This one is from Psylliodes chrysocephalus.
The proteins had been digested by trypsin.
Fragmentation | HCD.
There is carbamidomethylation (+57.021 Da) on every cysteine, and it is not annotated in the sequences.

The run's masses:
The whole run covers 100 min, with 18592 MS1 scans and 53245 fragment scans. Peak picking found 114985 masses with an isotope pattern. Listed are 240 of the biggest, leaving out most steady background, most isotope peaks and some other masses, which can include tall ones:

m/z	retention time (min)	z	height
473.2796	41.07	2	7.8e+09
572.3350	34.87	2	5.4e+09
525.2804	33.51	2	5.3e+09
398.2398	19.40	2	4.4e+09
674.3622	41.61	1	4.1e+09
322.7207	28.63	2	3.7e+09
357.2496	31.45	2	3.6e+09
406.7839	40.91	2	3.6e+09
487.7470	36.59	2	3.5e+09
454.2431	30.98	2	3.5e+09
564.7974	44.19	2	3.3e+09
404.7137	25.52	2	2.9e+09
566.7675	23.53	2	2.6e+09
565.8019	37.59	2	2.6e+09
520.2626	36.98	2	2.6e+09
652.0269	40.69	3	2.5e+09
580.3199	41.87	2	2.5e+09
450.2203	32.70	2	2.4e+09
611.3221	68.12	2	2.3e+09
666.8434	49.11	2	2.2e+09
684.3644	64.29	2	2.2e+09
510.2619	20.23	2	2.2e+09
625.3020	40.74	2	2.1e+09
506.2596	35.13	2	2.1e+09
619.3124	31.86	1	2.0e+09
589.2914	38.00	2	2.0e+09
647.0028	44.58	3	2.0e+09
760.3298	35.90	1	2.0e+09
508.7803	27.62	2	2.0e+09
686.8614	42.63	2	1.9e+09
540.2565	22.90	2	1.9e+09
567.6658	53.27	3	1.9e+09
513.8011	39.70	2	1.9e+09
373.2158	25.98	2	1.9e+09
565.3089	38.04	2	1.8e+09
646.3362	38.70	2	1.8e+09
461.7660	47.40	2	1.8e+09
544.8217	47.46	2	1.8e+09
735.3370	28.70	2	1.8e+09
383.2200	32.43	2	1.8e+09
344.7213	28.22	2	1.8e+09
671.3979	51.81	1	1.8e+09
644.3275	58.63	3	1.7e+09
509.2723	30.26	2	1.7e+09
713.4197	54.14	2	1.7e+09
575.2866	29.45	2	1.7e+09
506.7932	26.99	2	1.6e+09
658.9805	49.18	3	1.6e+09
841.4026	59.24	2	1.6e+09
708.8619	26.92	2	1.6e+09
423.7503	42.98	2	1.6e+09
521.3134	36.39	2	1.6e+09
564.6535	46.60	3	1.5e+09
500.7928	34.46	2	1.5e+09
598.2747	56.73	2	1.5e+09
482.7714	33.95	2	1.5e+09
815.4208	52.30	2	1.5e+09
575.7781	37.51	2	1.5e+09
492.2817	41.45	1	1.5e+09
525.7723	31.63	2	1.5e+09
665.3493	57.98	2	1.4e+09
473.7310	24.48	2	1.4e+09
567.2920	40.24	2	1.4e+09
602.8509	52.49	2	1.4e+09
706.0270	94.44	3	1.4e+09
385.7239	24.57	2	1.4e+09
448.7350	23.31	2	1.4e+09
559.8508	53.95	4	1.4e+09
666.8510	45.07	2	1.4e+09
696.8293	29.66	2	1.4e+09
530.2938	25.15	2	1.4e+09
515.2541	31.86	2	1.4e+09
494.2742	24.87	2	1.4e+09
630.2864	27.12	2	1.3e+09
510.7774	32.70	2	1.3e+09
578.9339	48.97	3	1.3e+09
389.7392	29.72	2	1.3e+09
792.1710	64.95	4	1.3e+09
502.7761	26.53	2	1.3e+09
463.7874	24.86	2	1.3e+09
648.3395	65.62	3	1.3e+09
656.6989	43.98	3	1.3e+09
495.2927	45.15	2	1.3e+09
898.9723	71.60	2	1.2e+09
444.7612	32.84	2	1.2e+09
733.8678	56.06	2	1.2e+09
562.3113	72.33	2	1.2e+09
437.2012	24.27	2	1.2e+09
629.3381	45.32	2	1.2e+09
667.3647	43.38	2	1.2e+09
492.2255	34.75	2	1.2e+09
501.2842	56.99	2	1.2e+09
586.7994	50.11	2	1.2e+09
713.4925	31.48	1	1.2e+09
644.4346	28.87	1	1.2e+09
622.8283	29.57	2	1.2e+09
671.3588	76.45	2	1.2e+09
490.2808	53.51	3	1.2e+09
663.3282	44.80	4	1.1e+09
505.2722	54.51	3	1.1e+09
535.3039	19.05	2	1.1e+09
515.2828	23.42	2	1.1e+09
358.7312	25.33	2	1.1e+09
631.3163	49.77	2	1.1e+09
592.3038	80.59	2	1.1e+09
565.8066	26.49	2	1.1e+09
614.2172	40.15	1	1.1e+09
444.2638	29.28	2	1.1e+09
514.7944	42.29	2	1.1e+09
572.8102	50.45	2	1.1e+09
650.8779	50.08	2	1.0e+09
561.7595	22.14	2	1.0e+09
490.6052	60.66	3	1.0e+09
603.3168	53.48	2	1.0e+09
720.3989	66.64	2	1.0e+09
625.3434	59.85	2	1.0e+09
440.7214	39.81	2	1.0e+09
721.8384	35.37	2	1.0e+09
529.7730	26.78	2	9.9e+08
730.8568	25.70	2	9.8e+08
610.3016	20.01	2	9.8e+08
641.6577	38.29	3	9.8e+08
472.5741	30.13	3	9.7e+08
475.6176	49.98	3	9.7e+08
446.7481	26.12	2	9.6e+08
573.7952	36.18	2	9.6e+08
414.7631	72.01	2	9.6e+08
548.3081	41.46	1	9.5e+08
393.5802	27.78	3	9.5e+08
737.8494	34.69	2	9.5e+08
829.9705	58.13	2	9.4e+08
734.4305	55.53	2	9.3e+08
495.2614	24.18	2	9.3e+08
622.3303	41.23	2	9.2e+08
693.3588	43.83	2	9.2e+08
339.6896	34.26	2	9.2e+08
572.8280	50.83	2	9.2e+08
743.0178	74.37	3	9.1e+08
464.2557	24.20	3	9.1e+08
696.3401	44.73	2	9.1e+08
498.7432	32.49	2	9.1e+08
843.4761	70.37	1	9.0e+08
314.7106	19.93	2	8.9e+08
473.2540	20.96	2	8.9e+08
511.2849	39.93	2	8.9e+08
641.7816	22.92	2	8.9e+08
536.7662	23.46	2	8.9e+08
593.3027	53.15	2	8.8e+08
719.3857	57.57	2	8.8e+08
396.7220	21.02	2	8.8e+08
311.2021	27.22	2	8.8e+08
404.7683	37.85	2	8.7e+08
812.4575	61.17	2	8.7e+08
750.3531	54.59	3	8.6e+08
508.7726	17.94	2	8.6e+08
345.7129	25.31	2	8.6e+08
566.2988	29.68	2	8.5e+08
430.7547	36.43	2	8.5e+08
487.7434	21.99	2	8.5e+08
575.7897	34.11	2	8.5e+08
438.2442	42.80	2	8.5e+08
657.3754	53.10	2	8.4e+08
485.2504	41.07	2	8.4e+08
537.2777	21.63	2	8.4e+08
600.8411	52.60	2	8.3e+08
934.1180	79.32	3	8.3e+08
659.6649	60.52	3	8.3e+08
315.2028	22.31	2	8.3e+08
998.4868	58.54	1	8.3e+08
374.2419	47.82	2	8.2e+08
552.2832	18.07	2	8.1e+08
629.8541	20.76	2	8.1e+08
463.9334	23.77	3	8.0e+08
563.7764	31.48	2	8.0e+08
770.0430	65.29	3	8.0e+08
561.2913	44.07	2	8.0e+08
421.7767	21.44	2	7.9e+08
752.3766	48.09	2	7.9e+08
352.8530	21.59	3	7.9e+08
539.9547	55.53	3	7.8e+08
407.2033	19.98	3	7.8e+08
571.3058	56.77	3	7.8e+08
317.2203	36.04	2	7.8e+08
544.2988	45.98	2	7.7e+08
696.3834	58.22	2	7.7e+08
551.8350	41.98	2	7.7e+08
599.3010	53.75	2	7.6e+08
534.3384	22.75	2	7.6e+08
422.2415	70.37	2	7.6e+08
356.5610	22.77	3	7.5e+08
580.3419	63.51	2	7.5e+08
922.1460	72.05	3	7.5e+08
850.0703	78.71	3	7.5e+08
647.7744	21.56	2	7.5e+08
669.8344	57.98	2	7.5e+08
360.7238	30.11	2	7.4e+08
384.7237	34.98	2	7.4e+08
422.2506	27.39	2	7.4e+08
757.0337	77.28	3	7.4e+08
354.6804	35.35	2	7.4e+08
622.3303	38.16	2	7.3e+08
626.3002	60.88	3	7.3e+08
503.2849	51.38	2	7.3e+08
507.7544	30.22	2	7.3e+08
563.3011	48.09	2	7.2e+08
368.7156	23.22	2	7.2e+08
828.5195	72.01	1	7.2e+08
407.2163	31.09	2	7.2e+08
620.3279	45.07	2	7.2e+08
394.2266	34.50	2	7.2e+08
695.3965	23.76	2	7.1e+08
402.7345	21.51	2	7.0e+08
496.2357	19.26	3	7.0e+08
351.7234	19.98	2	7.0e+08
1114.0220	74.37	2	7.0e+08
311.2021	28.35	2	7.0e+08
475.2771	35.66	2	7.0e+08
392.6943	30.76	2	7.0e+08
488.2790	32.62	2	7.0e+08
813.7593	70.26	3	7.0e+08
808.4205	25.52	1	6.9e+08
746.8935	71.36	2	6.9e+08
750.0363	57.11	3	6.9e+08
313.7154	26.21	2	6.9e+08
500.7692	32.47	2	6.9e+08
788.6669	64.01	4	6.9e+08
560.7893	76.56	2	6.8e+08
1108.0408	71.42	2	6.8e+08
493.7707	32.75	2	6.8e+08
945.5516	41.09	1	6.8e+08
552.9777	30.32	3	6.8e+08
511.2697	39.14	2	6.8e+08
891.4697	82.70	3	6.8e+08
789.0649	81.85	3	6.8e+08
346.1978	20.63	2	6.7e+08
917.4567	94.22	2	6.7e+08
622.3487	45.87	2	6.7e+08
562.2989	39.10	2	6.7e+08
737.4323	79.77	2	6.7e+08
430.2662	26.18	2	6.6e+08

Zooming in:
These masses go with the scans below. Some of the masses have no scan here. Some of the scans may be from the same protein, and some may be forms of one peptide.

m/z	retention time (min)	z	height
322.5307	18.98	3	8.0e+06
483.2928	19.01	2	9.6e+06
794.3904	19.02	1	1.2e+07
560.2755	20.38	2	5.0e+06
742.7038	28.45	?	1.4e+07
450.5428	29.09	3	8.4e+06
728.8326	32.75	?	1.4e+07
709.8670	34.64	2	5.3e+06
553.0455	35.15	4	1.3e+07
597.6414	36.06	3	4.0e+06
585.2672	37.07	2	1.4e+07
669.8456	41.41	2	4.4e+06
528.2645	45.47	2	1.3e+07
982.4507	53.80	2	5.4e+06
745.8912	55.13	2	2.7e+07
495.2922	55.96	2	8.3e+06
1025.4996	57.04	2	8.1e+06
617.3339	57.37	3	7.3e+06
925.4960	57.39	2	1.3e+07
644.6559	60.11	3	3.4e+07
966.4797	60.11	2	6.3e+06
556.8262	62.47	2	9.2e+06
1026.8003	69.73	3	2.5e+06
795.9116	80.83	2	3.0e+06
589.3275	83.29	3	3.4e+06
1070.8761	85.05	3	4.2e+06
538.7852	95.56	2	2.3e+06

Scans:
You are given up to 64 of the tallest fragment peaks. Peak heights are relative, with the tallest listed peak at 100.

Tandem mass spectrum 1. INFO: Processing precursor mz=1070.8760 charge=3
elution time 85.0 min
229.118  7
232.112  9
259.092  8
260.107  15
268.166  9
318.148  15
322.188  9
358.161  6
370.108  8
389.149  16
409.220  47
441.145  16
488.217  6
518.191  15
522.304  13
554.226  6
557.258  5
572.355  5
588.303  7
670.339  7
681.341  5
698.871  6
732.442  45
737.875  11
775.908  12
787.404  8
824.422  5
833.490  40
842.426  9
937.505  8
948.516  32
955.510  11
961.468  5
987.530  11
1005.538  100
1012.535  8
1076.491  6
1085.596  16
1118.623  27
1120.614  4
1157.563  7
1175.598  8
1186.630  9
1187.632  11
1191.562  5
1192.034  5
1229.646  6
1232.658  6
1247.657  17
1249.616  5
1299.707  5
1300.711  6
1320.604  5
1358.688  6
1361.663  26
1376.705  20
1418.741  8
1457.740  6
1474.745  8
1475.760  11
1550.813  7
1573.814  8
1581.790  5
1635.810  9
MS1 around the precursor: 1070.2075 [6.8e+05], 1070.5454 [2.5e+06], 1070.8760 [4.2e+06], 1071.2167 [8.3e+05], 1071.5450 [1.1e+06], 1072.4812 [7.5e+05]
Peak labels: 229.118: int(DI) | 232.112: int(VC-CO) | 259.092: int(EE) | 260.107: int(VC) | 268.166: b3-H2O | 322.188: y2 | 358.161: int(VEE) | 389.149: int(CVE) | 409.220: y3 | 488.217: int(DIVC) | 518.191: int(CVEE) | 522.304: y4 | 557.258: int(PTTQE) | 670.339: int(PTTQEL) | 732.442: y6 | 824.422: b8-H2O | 833.490: y7 | 842.426: b8 | 937.505: b9-H2O | 948.516: y8 | 955.510: b9 | 987.530: y9-H2O | 1005.538: y9 | 1012.535: b10 | 1118.623: y10 | 1175.598: b11 | 1229.646: y11-H2O | 1247.657: y11 | 1358.688: y12-H2O | 1361.663: b13 | 1376.705: y12 | 1474.745: b14 | 1475.760: b14 13C | 1573.814: b15 | 1635.810: y14
Sequence: LTAPTTQELGYADIVCVEELGDTPIISFR as its M+2 isotope
How sure: high, 99%

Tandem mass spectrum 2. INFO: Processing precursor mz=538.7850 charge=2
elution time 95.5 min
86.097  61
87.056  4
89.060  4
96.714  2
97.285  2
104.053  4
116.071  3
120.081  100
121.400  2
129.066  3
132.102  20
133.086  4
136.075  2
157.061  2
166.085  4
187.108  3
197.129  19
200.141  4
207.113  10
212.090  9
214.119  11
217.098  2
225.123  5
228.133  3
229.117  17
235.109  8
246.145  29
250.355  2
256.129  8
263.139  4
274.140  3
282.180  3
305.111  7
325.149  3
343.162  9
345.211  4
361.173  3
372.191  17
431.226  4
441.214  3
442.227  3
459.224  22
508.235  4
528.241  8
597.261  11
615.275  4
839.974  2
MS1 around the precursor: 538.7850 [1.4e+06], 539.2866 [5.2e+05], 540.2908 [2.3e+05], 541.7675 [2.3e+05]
Peak labels: 86.097: Imm-L/I | 87.056: Imm-N | 120.081: Imm-F | 132.102: y1 | 187.108: int(SV) | 197.129: a2 | 207.113: b2-H2O | 214.119: int(VN) | 217.098: int(FS-H2O) | 225.123: b2 | 228.133: y2-H2O | 229.117: y2-NH3 | 235.109: int(FS) | 246.145: y2 | 256.129: int(SSV-H2O) | 274.140: int(SSV) | 345.211: y3 | 361.173: int(SSSV) | 372.191: b3 | 431.226: a4 | 441.214: b4-H2O | 459.224: b4 | 528.241: b5-H2O | 615.275: b6-H2O
Sequence: (pyro)-QIFSSSVVNI
How sure: high, 99%

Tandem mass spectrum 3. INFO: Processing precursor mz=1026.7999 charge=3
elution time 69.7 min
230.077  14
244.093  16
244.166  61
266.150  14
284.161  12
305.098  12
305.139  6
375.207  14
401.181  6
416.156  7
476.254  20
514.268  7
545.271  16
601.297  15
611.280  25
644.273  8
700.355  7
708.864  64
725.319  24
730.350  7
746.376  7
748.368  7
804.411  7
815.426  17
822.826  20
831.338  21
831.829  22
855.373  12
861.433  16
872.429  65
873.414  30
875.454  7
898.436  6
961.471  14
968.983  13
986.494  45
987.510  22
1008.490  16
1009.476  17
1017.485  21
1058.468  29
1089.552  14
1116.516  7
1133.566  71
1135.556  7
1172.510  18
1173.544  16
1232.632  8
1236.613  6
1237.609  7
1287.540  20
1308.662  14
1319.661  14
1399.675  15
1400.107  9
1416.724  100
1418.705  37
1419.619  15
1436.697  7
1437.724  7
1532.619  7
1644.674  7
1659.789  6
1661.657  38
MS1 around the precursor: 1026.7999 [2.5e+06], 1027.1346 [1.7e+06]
Peak labels: 230.077: int(ND) | 244.093: int(NE) | 244.166: y2 | 266.150: int(PSV-H2O) | 284.161: int(PSV) | 375.207: y3 | 416.156: int(WND) | 476.254: y4 | 545.271: int(PSVFN) | 611.280: b6 | 644.273: b11++ | 700.355: y13-NH3++ | 708.864: y13++ | 725.319: b7 | 815.426: y7 | 822.826: b14-NH3++ | 831.338: b14++ | 855.373: b8-NH3 | 986.494: y9 | 1058.468: b9 | 1133.566: y10 | 1172.510: b10 | 1232.632: y11 | 1287.540: b11 | 1319.661: y12 | 1399.675: y13-NH3 | 1416.724: y13 | 1532.619: b13 | 1659.789: y15 | 1661.657: b14
Sequence: GTTHDVNFWNDMNEPSVFNGPEITMPK as its M+1 isotope
How sure: high, 99%

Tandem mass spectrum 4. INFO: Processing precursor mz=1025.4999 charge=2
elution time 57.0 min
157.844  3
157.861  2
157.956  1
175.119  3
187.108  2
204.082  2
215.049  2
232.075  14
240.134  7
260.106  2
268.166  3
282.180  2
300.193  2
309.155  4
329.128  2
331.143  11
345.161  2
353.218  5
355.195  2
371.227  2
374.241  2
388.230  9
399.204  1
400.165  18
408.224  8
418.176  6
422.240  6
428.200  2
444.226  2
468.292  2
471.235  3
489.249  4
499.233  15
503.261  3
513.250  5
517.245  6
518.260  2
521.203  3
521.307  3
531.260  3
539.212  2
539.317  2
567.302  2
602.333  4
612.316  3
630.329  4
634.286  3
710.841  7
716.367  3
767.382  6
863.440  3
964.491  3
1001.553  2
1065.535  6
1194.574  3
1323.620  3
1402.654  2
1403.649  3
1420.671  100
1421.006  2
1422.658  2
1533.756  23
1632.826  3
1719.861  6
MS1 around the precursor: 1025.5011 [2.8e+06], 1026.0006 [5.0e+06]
Peak labels: 175.119: y1 | 187.108: int(VS) | 204.082: a2 | 232.075: b2 | 260.106: int(CV) | 282.180: int(SVL-H2O) | 300.193: int(SVL) | 331.143: b3 | 388.230: y3 | 400.165: b4-H2O | 418.176: b4 | 489.249: a5 | 499.233: b5-H2O | 503.261: y4 | 517.245: b5 | 602.333: y5 | 612.316: b6-H2O | 630.329: b6 | 710.841: y12++ | 716.367: y6 | 767.382: y13++ | 863.440: y7 | 964.491: y8 | 1065.535: y9 | 1194.574: y10 | 1323.620: y11 | 1402.654: y12-H2O | 1403.649: y12-NH3 | 1420.671: y12 | 1533.756: y13 | 1632.826: y14 | 1719.861: y15
Sequence: ACVSVLPEETTFNVDNVR
How sure: high, 99%

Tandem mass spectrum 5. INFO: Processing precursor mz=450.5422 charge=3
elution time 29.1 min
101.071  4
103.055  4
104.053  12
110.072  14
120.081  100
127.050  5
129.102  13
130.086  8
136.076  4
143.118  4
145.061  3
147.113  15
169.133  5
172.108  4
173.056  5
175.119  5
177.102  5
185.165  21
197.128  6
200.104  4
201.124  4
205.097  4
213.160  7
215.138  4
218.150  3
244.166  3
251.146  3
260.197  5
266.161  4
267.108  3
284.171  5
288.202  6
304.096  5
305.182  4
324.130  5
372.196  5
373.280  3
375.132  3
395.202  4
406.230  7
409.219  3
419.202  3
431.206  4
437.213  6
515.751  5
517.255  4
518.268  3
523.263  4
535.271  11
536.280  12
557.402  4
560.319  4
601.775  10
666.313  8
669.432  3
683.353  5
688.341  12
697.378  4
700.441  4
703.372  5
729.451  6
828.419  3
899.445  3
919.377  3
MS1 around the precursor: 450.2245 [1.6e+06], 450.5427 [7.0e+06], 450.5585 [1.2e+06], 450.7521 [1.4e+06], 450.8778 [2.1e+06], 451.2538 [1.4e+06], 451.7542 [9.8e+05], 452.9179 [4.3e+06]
Peak labels: 104.053: Imm-M | 110.072: Imm-H | 120.081: Imm-F | 129.102: y1-H2O | 130.086: y1-NH3 | 136.076: Imm-Y | 145.061: int(GD-CO) | 147.113: y1 | 173.056: int(GD) | 177.102: a2 | 205.097: b2 | 266.161: y2-H2O | 284.171: y2 | 304.096: int(GDM) | 375.132: int(GDMA) | 515.751: y8++ | 560.319: y4 | 601.775: y10++ | 697.378: y5 | 828.419: y6
Sequence: FGDMAMHYLHK
How sure: high, 99%
Looks chimeric with: EHGLVFMETSAK, charge 3, m/z 450.22; its peaks: 218.150: y2 | 267.108: b2 | 305.182: y3 | 324.130: b3 | 406.230: y4 | 437.213: b4 | 535.271: y5 | 536.280: b5 | 666.313: y6 | 683.353: b6

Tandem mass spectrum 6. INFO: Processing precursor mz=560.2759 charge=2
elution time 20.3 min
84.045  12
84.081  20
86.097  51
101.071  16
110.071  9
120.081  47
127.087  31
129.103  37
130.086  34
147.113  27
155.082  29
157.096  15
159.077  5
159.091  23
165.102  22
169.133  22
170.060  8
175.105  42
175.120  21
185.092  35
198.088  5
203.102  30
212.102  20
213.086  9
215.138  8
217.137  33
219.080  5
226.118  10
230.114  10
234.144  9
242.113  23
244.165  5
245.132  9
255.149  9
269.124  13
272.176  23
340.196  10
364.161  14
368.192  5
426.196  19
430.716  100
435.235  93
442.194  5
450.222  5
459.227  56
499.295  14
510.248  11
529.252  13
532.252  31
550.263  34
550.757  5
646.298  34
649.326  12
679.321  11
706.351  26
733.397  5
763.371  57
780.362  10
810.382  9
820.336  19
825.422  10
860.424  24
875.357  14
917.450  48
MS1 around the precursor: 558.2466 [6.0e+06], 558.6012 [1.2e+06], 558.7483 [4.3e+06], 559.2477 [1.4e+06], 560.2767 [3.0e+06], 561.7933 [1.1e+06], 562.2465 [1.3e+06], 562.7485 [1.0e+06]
Peak labels: 127.087: int(GP-CO) | 129.103: int(GV-CO) | 155.082: int(GP) | 157.096: int(GV) | 159.077: int(TG) | 175.105: a2 | 175.120: y1 | 185.092: b2-H2O | 203.102: b2 | 212.102: int(GPG) | 213.086: int(DP) | 242.113: b3-H2O | 269.124: int(GPGG) | 426.196: int(PGGVD) | 430.716: y8++ | 435.235: y3 | 450.222: y9-H2O++ | 459.227: y9++ | 532.252: y4-H2O | 550.263: y4 | 649.326: y5 | 706.351: y6 | 763.371: y7 | 860.424: y8 | 917.450: y9
Sequence: TTGPGGVDPYR
How sure: high, 99%

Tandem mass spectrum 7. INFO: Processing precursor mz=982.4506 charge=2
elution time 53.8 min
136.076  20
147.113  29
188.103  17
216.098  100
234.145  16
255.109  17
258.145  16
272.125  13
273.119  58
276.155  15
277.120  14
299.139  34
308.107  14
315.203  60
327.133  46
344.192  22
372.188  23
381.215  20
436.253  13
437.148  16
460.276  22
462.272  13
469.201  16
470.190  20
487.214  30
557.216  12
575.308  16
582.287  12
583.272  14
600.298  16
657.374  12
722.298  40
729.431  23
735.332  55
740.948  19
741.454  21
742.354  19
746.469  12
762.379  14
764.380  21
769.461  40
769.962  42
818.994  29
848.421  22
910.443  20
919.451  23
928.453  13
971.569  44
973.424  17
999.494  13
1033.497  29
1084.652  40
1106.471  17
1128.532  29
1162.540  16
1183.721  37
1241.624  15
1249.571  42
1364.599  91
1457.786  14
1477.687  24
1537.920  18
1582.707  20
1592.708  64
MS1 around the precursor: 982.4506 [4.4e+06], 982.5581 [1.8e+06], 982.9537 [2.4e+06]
Peak labels: 147.113: y1 | 188.103: a2 | 216.098: b2 | 255.109: b3-H2O | 258.145: y2-H2O | 272.125: int(GVD) | 273.119: b3 | 276.155: y2 | 344.192: a4 | 372.188: b4 | 460.276: y4 | 469.201: b5-H2O | 470.190: b5-NH3 | 487.214: b5 | 575.308: y5 | 582.287: b6-H2O | 583.272: b6-NH3 | 600.298: b6 | 735.332: y6 | 848.421: y7 | 919.451: y8 | 1033.497: y9 | 1162.540: y10 | 1249.571: y11 | 1364.599: y12 | 1477.687: y13 | 1592.708: y14
Sequence: NTGVDIDSENAICDALEK
How sure: high, 99%

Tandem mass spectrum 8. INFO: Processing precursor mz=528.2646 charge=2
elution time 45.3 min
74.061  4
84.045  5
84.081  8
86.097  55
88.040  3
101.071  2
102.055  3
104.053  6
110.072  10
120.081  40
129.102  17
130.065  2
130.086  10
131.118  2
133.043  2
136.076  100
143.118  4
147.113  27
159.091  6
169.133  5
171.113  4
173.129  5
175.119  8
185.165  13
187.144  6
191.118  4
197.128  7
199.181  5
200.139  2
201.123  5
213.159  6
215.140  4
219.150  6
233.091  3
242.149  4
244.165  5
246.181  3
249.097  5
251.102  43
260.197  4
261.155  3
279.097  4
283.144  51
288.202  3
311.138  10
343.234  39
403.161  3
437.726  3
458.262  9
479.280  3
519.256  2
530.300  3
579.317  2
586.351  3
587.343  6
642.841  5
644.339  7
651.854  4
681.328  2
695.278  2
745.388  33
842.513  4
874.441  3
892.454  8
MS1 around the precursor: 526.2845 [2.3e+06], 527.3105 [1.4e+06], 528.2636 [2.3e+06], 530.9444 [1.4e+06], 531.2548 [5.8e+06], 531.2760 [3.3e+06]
Peak labels: 74.061: Imm-T | 84.081: Imm-K-NH3 | 88.040: Imm-D | 120.081: Imm-F | 129.102: y1-H2O | 130.086: y1-NH3 | 136.076: Imm-Y | 147.113: y1 | 159.091: Imm-W | 169.133: int(PV-CO) | 197.128: int(PV) | 246.181: y2 | 283.144: a2 | 311.138: b2 | 343.234: y3 | 403.161: int(TWD) | 437.726: y7-H2O++ | 458.262: y4 | 519.256: precursor-H2O++ | 644.339: y5 | 695.278: b5-H2O | 745.388: y6 | 874.441: y7-H2O | 892.454: y7
Sequence: YFTWDPVK
How sure: high, 99%

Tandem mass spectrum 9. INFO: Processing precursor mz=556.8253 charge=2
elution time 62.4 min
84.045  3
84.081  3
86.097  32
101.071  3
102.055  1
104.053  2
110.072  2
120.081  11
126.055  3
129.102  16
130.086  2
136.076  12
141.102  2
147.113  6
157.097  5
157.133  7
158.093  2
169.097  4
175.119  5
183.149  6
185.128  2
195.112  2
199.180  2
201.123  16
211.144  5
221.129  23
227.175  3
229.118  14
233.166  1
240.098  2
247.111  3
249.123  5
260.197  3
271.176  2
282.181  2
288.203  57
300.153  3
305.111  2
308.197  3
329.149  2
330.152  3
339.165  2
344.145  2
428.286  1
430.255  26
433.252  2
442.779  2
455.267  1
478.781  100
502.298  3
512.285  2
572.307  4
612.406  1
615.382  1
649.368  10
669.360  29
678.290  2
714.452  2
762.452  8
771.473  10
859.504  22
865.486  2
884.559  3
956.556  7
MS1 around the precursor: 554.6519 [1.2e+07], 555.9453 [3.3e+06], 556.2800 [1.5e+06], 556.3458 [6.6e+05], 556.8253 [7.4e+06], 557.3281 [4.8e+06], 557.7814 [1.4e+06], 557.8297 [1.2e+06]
Peak labels: 86.097: Imm-L/I | 120.081: Imm-F | 129.102: a2 | 157.097: b2 | 158.093: y1-NH3 | 175.119: y1 | 183.149: int(PL-CO) | 195.112: int(PP) | 201.123: int(DL-CO) | 211.144: int(PL) | 229.118: int(DL) | 271.176: y2-NH3 | 288.203: y2 | 308.197: int(PPL) | 430.255: y7++ | 455.267: int(PPLF) | 478.781: y8++ | 502.298: y4 | 572.307: int(PLFVD) | 649.368: y5 | 669.360: int(PPLFVD) | 762.452: y6 | 859.504: y7 | 956.556: y8
Sequence: GVPPLFVDLR
How sure: high, 99%

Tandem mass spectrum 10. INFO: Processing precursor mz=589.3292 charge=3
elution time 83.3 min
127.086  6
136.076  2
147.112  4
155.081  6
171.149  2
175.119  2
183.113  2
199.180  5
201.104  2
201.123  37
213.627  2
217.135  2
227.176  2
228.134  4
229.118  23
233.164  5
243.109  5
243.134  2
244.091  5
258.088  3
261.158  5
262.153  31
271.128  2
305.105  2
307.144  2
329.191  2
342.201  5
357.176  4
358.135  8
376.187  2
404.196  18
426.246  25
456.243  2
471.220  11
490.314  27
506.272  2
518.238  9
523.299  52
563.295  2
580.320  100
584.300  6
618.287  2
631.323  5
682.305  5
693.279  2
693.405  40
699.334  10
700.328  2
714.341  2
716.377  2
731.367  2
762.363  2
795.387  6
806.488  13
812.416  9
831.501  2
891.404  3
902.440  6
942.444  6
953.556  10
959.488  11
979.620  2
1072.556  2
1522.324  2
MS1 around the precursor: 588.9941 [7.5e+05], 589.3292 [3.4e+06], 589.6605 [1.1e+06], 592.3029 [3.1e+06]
Peak labels: 127.086: int(GP-CO) | 155.081: int(GP) | 175.119: y1 | 199.180: int(LL-CO) | 201.123: a2 | 213.627: y4++ | 227.176: int(LL) | 228.134: int(LN) | 229.118: b2 | 233.164: int(IF-CO) | 243.109: int(NQ) | 244.091: int(QD) | 261.158: int(IF) | 262.153: y5++ | 329.191: y3 | 342.201: b3 | 357.176: int(QDI) | 358.135: int(NQD) | 376.187: int(DIF) | 426.246: y4 | 456.243: b4 | 471.220: int(LNQD) | 506.272: y5-NH3 | 523.299: y5 | 563.295: y6-NH3 | 580.320: y6 | 584.300: b5 | 682.305: b6-NH3 | 693.405: y7 | 699.334: b6 | 795.387: b7-NH3 | 806.488: y8 | 812.416: b7 | 953.556: y9 | 959.488: b8
Sequence: DLLNQDIFLLGPPGPR as its M+1 isotope
How sure: high, 99%

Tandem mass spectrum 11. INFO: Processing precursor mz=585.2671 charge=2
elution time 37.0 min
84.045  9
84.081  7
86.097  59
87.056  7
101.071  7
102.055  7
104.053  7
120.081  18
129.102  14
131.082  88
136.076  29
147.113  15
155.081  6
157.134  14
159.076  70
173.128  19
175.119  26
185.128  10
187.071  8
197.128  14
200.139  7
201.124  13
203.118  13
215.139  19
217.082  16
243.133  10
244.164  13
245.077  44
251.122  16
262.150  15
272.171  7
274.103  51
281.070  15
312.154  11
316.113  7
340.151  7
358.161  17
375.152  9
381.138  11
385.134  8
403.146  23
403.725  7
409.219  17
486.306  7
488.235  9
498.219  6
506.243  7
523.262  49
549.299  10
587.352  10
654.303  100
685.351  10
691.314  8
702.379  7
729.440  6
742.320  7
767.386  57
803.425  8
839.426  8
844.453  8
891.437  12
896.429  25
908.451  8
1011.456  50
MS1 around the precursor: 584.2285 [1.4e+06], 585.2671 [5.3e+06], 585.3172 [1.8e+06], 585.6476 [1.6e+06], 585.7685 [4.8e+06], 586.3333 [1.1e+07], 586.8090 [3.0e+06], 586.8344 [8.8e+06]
Peak labels: 84.045: Imm-E-H2O | 86.097: Imm-L/I | 87.056: Imm-N | 102.055: Imm-E | 104.053: Imm-M | 120.081: Imm-F | 131.082: a2 | 159.076: b2 | 175.119: y1 | 187.071: int(AD) | 215.139: int(EL-CO) | 217.082: int(DE-CO) | 243.133: int(EL) | 245.077: int(DE) | 262.150: y2 | 274.103: b3 | 316.113: int(ADE) | 340.151: int(DEL-H2O) | 358.161: int(DEL) | 375.152: a4 | 385.134: b4-H2O | 403.146: b4 | 409.219: y3 | 498.219: b5-H2O | 506.243: int(LMNF) | 523.262: y4 | 654.303: y5 | 767.386: y6 | 896.429: y7 | 1011.456: y8
Sequence: SADELMNFSR
How sure: high, 99%

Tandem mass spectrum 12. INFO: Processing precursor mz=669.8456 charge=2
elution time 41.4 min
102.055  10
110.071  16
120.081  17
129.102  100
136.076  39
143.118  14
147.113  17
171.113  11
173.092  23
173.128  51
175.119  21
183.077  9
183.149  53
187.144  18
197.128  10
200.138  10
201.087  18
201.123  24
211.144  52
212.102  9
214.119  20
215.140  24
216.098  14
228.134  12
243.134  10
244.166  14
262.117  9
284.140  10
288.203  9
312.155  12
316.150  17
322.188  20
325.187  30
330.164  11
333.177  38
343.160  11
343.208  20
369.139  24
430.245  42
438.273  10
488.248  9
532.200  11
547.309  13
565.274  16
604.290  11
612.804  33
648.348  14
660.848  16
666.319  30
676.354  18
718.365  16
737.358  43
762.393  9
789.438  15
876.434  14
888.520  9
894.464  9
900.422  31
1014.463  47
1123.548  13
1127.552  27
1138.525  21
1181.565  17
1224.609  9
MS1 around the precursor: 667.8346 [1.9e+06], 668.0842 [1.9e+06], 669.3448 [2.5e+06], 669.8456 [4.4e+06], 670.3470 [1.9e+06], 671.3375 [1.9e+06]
Peak labels: 102.055: Imm-E | 120.081: Imm-F | 136.076: Imm-Y | 175.119: y1 | 183.149: a2 | 211.144: b2 | 216.098: int(TGG) | 322.188: y2 | 325.187: int(PLN) | 438.273: b4 | 488.248: int(PLNY) | 565.274: y5 | 604.290: y11-NH3++ | 612.804: y11++ | 666.319: y6 | 737.358: y7 | 900.422: y8 | 1014.463: y9 | 1127.552: y10 | 1224.609: y11
Sequence: LPLNYATGGEFR as its M+1 isotope
How sure: high, 99%

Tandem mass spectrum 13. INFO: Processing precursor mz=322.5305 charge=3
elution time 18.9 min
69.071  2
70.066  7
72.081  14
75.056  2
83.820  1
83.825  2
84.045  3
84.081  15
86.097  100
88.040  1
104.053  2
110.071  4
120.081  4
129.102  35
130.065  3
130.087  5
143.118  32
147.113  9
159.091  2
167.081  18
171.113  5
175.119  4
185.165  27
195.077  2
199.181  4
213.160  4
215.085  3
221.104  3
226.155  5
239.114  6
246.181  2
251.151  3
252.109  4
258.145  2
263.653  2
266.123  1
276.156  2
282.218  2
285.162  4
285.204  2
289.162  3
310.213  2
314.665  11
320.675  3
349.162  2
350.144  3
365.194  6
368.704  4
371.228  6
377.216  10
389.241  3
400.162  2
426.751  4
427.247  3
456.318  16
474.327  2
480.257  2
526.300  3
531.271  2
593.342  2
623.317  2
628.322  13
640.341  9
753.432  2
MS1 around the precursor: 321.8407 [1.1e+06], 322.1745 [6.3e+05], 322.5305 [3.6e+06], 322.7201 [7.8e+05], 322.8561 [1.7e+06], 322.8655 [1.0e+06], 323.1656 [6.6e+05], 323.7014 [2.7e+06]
Peak labels: 72.081: Imm-V | 84.045: Imm-E-H2O | 84.081: Imm-K-NH3 | 86.097: Imm-L/I | 110.071: Imm-H | 129.102: y1-H2O | 130.087: y1-NH3 | 147.113: y1 | 185.165: a2 | 213.160: b2 | 251.151: int(HI) | 252.109: int(NH) | 258.145: y2-H2O | 263.653: y4++ | 276.156: y2 | 320.675: y5++ | 365.194: int(INH) | 368.704: y6-NH3++ | 371.228: y3-H2O | 377.216: y6++ | 389.241: y3 | 426.751: y7++ | 526.300: y4 | 623.317: y5-NH3 | 640.341: y5 | 753.432: y6
Sequence: LVINHIEK
How sure: high, 99%

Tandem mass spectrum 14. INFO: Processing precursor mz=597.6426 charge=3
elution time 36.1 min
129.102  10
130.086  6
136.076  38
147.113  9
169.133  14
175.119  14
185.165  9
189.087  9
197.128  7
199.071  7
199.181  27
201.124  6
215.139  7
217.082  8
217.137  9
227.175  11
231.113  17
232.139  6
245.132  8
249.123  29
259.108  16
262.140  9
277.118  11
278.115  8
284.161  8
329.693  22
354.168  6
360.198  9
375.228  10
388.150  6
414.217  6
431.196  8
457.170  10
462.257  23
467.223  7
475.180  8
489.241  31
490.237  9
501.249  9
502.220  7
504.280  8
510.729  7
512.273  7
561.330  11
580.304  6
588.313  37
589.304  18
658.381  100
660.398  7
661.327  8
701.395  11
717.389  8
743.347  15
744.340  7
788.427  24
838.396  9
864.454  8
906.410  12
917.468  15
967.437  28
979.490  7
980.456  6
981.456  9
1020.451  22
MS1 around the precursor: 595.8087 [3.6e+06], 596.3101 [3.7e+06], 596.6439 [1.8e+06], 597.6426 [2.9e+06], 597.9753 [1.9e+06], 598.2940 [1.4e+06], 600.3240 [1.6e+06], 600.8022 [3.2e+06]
Peak labels: 129.102: y1-H2O | 130.086: y1-NH3 | 136.076: Imm-Y | 147.113: y1 | 262.140: y2 | 284.161: int(PVS) | 329.693: y6++ | 375.228: y3 | 414.217: b3 | 462.257: y4 | 502.220: b9-NH3++ | 510.729: b9++ | 512.273: int(PVSLD) | 561.330: y5 | 658.381: y6 | 743.347: b7 | 906.410: b8 | 1020.451: b9
Sequence: LYHGTGNYNIPVSLDK
How sure: high, 99%

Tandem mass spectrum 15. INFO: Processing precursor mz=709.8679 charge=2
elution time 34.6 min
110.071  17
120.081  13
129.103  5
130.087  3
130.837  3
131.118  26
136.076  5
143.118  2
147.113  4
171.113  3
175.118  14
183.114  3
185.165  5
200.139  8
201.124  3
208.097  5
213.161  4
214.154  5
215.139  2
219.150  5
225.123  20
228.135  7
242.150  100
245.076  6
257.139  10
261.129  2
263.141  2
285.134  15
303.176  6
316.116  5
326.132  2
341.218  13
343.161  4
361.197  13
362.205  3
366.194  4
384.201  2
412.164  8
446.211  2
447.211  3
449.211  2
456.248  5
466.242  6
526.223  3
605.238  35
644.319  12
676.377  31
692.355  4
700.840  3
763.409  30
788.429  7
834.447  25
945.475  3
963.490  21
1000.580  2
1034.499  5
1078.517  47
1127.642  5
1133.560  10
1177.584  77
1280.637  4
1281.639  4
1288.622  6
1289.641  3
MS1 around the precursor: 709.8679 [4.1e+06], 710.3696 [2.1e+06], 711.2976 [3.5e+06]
Peak labels: 136.076: Imm-Y | 175.118: y1 | 200.139: int(QV-CO) | 214.154: a2 | 225.123: b2-NH3 | 228.135: int(QV) | 242.150: b2 | 245.076: int(DE) | 303.176: y2 | 316.116: int(DEA) | 341.218: b3 | 343.161: int(QVD) | 449.211: y3-NH3 | 456.248: b4 | 466.242: y3 | 644.319: y11-H2O++ | 676.377: y5 | 763.409: y6 | 834.447: y7 | 945.475: y8-H2O | 963.490: y8 | 1078.517: y9 | 1177.584: y10 | 1288.622: y11-NH3
Sequence: IQVDEASPLYQR
How sure: high, 99%

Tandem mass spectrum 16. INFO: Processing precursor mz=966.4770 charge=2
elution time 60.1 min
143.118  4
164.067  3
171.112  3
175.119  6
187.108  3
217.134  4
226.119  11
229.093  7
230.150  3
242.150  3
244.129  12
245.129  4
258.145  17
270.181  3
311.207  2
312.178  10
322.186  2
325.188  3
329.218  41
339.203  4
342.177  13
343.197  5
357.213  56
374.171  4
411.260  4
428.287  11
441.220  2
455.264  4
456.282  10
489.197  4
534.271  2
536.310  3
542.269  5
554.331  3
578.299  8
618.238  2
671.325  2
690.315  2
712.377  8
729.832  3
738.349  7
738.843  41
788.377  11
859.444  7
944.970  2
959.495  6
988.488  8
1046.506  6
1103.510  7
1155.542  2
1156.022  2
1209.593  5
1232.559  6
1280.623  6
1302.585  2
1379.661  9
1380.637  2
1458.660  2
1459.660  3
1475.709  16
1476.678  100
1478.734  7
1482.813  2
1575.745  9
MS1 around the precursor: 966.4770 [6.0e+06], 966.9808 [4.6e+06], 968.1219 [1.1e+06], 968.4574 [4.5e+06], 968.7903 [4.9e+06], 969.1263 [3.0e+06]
Peak labels: 175.119: y1 | 242.150: b2 | 322.186: y2 | 534.271: y4 | 671.325: y5
Sequence: IQLSESDVFEIHPDFR
How sure: fairly high, 90%
Looks chimeric with: NNLIVVAYSPLGNPGYNK, charge 2, m/z 967.01; its peaks: 229.093: b2 | 342.177: b3 | 455.264: b4 | 554.331: b5 | 959.495: y9 | 1209.593: y11 | 1280.623: y12

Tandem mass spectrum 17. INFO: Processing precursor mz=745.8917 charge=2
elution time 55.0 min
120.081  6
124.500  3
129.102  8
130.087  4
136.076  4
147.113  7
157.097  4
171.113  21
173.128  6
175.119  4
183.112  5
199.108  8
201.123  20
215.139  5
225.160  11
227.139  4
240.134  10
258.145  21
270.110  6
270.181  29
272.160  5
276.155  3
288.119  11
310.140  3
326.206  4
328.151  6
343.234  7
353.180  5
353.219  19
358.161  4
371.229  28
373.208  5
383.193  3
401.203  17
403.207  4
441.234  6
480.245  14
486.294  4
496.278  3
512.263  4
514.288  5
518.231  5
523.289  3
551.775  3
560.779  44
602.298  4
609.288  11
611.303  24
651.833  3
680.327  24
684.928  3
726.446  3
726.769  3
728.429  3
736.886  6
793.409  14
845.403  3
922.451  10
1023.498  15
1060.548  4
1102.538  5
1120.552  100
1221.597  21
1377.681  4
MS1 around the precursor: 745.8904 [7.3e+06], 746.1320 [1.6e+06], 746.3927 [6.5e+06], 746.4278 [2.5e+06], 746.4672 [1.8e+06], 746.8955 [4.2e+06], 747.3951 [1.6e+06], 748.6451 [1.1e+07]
Peak labels: 120.081: Imm-F | 129.102: y1-H2O | 130.087: y1-NH3 | 147.113: y1 | 157.097: int(GV) | 171.113: b2 | 173.128: int(VT-CO) | 183.112: int(VT-H2O) | 199.108: int(TP) | 201.123: int(VT) | 258.145: y2-H2O | 270.181: b3 | 276.155: y2 | 310.140: int(PTE-H2O) | 328.151: int(PTE) | 343.234: a4 | 353.219: b4-H2O | 371.229: b4 | 441.234: int(PTEI) | 480.245: y4 | 551.775: y10-H2O++ | 560.779: y10++ | 602.298: y11-H2O++ | 609.288: y5 | 611.303: y11++ | 651.833: y12-H2O++ | 680.327: y6 | 736.886: precursor-H2O++ | 793.409: y7 | 922.451: y8 | 1023.498: y9 | 1102.538: y10-H2O | 1120.552: y10 | 1221.597: y11 | 1377.681: y13
Sequence: LGVTPTEIAEGFEK
How sure: high, 99%

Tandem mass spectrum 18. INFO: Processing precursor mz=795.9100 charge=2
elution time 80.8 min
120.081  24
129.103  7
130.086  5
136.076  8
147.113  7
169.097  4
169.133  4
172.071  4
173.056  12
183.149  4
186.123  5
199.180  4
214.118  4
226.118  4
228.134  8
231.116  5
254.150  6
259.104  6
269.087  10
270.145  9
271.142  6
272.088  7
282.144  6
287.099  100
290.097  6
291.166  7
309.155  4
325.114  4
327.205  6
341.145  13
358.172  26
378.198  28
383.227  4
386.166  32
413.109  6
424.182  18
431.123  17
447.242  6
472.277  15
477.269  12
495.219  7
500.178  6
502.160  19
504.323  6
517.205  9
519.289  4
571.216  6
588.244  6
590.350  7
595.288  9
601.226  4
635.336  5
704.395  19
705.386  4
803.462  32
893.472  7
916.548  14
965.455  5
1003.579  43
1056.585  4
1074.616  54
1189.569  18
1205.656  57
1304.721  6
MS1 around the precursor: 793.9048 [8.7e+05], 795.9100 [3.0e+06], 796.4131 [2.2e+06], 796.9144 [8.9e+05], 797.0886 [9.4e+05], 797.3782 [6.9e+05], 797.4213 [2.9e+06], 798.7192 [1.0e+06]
Peak labels: 129.103: y1-H2O | 130.086: y1-NH3 | 147.113: y1 | 172.071: int(GN) | 173.056: b2 | 186.123: int(NV-CO) | 214.118: int(NV) | 228.134: int(NL) | 231.116: int(VM) | 259.104: a3 | 269.087: b3-H2O | 271.142: int(GNV) | 287.099: b3 | 291.166: y3 | 327.205: int(IVN) | 358.172: a4 | 378.198: y4 | 386.166: b4 | 477.269: y5 | 500.178: b5-NH3 | 517.205: b5 | 571.216: b6-NH3 | 588.244: b6 | 590.350: y6 | 704.395: y7 | 803.462: y8 | 916.548: y9 | 1003.579: y10 | 1074.616: y11 | 1205.656: y12 | 1304.721: y13
Sequence: DGNVMASIVNLVSGSK
How sure: high, 99%

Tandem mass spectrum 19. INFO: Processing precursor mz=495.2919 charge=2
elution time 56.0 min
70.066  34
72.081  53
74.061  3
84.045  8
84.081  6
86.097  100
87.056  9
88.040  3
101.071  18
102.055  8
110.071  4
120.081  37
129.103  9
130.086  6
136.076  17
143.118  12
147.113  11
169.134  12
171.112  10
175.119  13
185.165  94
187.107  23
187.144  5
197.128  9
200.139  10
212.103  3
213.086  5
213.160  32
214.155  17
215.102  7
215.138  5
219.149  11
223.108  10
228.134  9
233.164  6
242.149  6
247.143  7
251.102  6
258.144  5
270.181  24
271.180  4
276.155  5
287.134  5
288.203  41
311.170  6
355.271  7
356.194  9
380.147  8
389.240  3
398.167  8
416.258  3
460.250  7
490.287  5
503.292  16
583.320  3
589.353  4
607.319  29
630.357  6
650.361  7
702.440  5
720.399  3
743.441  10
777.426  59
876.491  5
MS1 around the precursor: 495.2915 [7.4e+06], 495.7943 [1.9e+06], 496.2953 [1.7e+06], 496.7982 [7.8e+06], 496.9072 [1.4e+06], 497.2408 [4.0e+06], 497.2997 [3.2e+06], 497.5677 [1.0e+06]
Peak labels: 72.081: Imm-V | 86.097: Imm-L/I | 88.040: Imm-D | 120.081: Imm-F | 143.118: int(GI-CO) | 171.112: int(GI) | 175.119: y1 | 185.165: a2 | 213.160: b2 | 270.181: b3 | 271.180: y2-NH3 | 288.203: y2 | 460.250: y4 | 607.319: y5 | 720.399: y6 | 777.426: y7 | 876.491: y8
Sequence: LVGIFGDLR
How sure: high, 99%

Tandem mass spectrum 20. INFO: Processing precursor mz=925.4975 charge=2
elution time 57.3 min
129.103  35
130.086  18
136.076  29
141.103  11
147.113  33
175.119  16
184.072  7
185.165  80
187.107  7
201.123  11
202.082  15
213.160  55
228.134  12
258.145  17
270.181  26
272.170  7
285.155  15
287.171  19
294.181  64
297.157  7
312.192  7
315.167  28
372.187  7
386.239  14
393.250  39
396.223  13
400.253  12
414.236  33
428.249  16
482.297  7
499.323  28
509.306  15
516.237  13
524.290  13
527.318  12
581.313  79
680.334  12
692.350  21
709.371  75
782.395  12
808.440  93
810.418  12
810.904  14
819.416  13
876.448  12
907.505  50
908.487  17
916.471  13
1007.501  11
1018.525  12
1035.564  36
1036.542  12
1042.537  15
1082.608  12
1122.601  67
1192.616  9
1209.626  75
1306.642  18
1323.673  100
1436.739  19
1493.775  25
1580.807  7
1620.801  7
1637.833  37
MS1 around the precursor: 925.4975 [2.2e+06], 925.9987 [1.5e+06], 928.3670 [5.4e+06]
Peak labels: 129.103: y1-H2O | 130.086: y1-NH3 | 147.113: y1 | 184.072: int(NS-H2O) | 185.165: a2 | 202.082: int(NS) | 213.160: b2 | 228.134: int(LN) | 258.145: int(LGS) | 270.181: b3 | 285.155: int(GLN) | 294.181: y2 | 297.157: int(LNS-H2O) | 315.167: int(LNS) | 372.187: int(SGLN) | 386.239: a5 | 393.250: y3 | 396.223: b5-H2O | 414.236: b5 | 499.323: a6 | 509.306: b6-H2O | 524.290: y4 | 527.318: b6 | 581.313: y5 | 692.350: y6-NH3 | 709.371: y6 | 782.395: y15-NH3++ | 808.440: y7 | 810.418: y16-H2O++ | 810.904: y16-NH3++ | 819.416: y16++ | 907.505: y8 | 1035.564: y9 | 1122.601: y10 | 1209.626: y11 | 1306.642: y12-NH3 | 1323.673: y12 | 1493.775: y14 | 1580.807: y15 | 1620.801: y16-NH3 | 1637.833: y16
Sequence: VLGSGLNSSQVVQGMVFK
How sure: high, 99%

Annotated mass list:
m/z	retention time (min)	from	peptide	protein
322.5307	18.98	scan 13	LVINHIEK	T-complex protein 1 subunit theta (A0A9P0CHY5)
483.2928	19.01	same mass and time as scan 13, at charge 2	LVINHIEK	T-complex protein 1 subunit theta (A0A9P0CHY5)
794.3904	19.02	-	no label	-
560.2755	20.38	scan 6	TTGPGGVDPYR	Glucosidase II subunit alpha (A0A9P0GMK9)
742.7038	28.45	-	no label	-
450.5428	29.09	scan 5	FGDMAMHYLHK	T-complex protein 1 subunit theta (A0A9P0CHY5)
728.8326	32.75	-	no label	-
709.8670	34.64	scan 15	IQVDEASPLYQR	Glucosidase II subunit alpha (A0A9P0GMK9)
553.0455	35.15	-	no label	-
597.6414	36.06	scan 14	LYHGTGNYNIPVSLDK	Glucosidase II subunit alpha (A0A9P0GMK9)
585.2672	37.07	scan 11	SADELMNFSR	T-complex protein 1 subunit theta (A0A9P0CHY5)
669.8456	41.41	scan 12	LPLNYATGGEFR as its M+1 isotope	N-alpha-acetyltransferase 15, NatA auxiliary subunit (A0A9P0CUE7)
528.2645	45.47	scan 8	YFTWDPVK	Glucosidase II subunit alpha (A0A9P0GMK9)
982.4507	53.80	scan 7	NTGVDIDSENAICDALEK	T-complex protein 1 subunit theta (A0A9P0CHY5)
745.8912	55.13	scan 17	LGVTPTEIAEGFEK	T-complex protein 1 subunit theta (A0A9P0CHY5)
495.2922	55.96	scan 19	LVGIFGDLR	von Willebrand factor A domain-containing protein 8 (A0A9P0GGN8)
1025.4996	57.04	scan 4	ACVSVLPEETTFNVDNVR	T-complex protein 1 subunit theta (A0A9P0CHY5)
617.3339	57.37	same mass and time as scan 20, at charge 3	VLGSGLNSSQVVQGMVFK	T-complex protein 1 subunit theta (A0A9P0CHY5)
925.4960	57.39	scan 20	VLGSGLNSSQVVQGMVFK	T-complex protein 1 subunit theta (A0A9P0CHY5)
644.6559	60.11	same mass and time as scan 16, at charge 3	IQLSESDVFEIHPDFR	von Willebrand factor A domain-containing protein 8 (A0A9P0GGN8)
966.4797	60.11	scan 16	IQLSESDVFEIHPDFR	von Willebrand factor A domain-containing protein 8 (A0A9P0GGN8)
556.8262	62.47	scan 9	GVPPLFVDLR	N-alpha-acetyltransferase 15, NatA auxiliary subunit (A0A9P0CUE7)
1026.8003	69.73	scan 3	GTTHDVNFWNDMNEPSVFNGPEITMPK as its M+1 isotope	Glucosidase II subunit alpha (A0A9P0GMK9)
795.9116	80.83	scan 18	DGNVMASIVNLVSGSK	Glucosidase II subunit alpha (A0A9P0GMK9)
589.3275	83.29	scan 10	DLLNQDIFLLGPPGPR as its M+1 isotope	von Willebrand factor A domain-containing protein 8 (A0A9P0GGN8)
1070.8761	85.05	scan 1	LTAPTTQELGYADIVCVEELGDTPIISFR as its M+2 isotope	T-complex protein 1 subunit theta (A0A9P0CHY5)
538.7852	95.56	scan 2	(pyro)-QIFSSSVVNI	von Willebrand factor A domain-containing protein 8 (A0A9P0GGN8)

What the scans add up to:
- Scans 1, 4, 5, 7, 11, 13, 17 and 20: 8 peptides of T-complex protein 1 subunit theta (PSYICH_LOCUS4085, A0A9P0CHY5). These scans cover residues 55-62, 121-134, 186-203, 207-224, 261-270, 297-307, 336-364 and 477-494 of its 544 residues.
- Scans 2, 10, 16 and 19: 4 peptides of von Willebrand factor A domain-containing protein 8 (PSYICH_LOCUS13391, A0A9P0GGN8). These scans cover residues 79-94, 515-530, 902-910 and 1351-1360 of its 1360 residues.
- Scans 3, 6, 8, 14, 15 and 18: 6 peptides of Glucosidase II subunit alpha (PSYICH_LOCUS15423, A0A9P0GMK9). These scans cover residues 89-100, 504-514, 566-581, 673-680, 767-793 and 1019-1034 of its 1179 residues.
- Scans 9 and 12: 2 peptides of N-alpha-acetyltransferase 15, NatA auxiliary subunit (PSYICH_LOCUS7140, A0A9P0CUE7). These scans cover residues 295-306 and 320-329 of its 862 residues.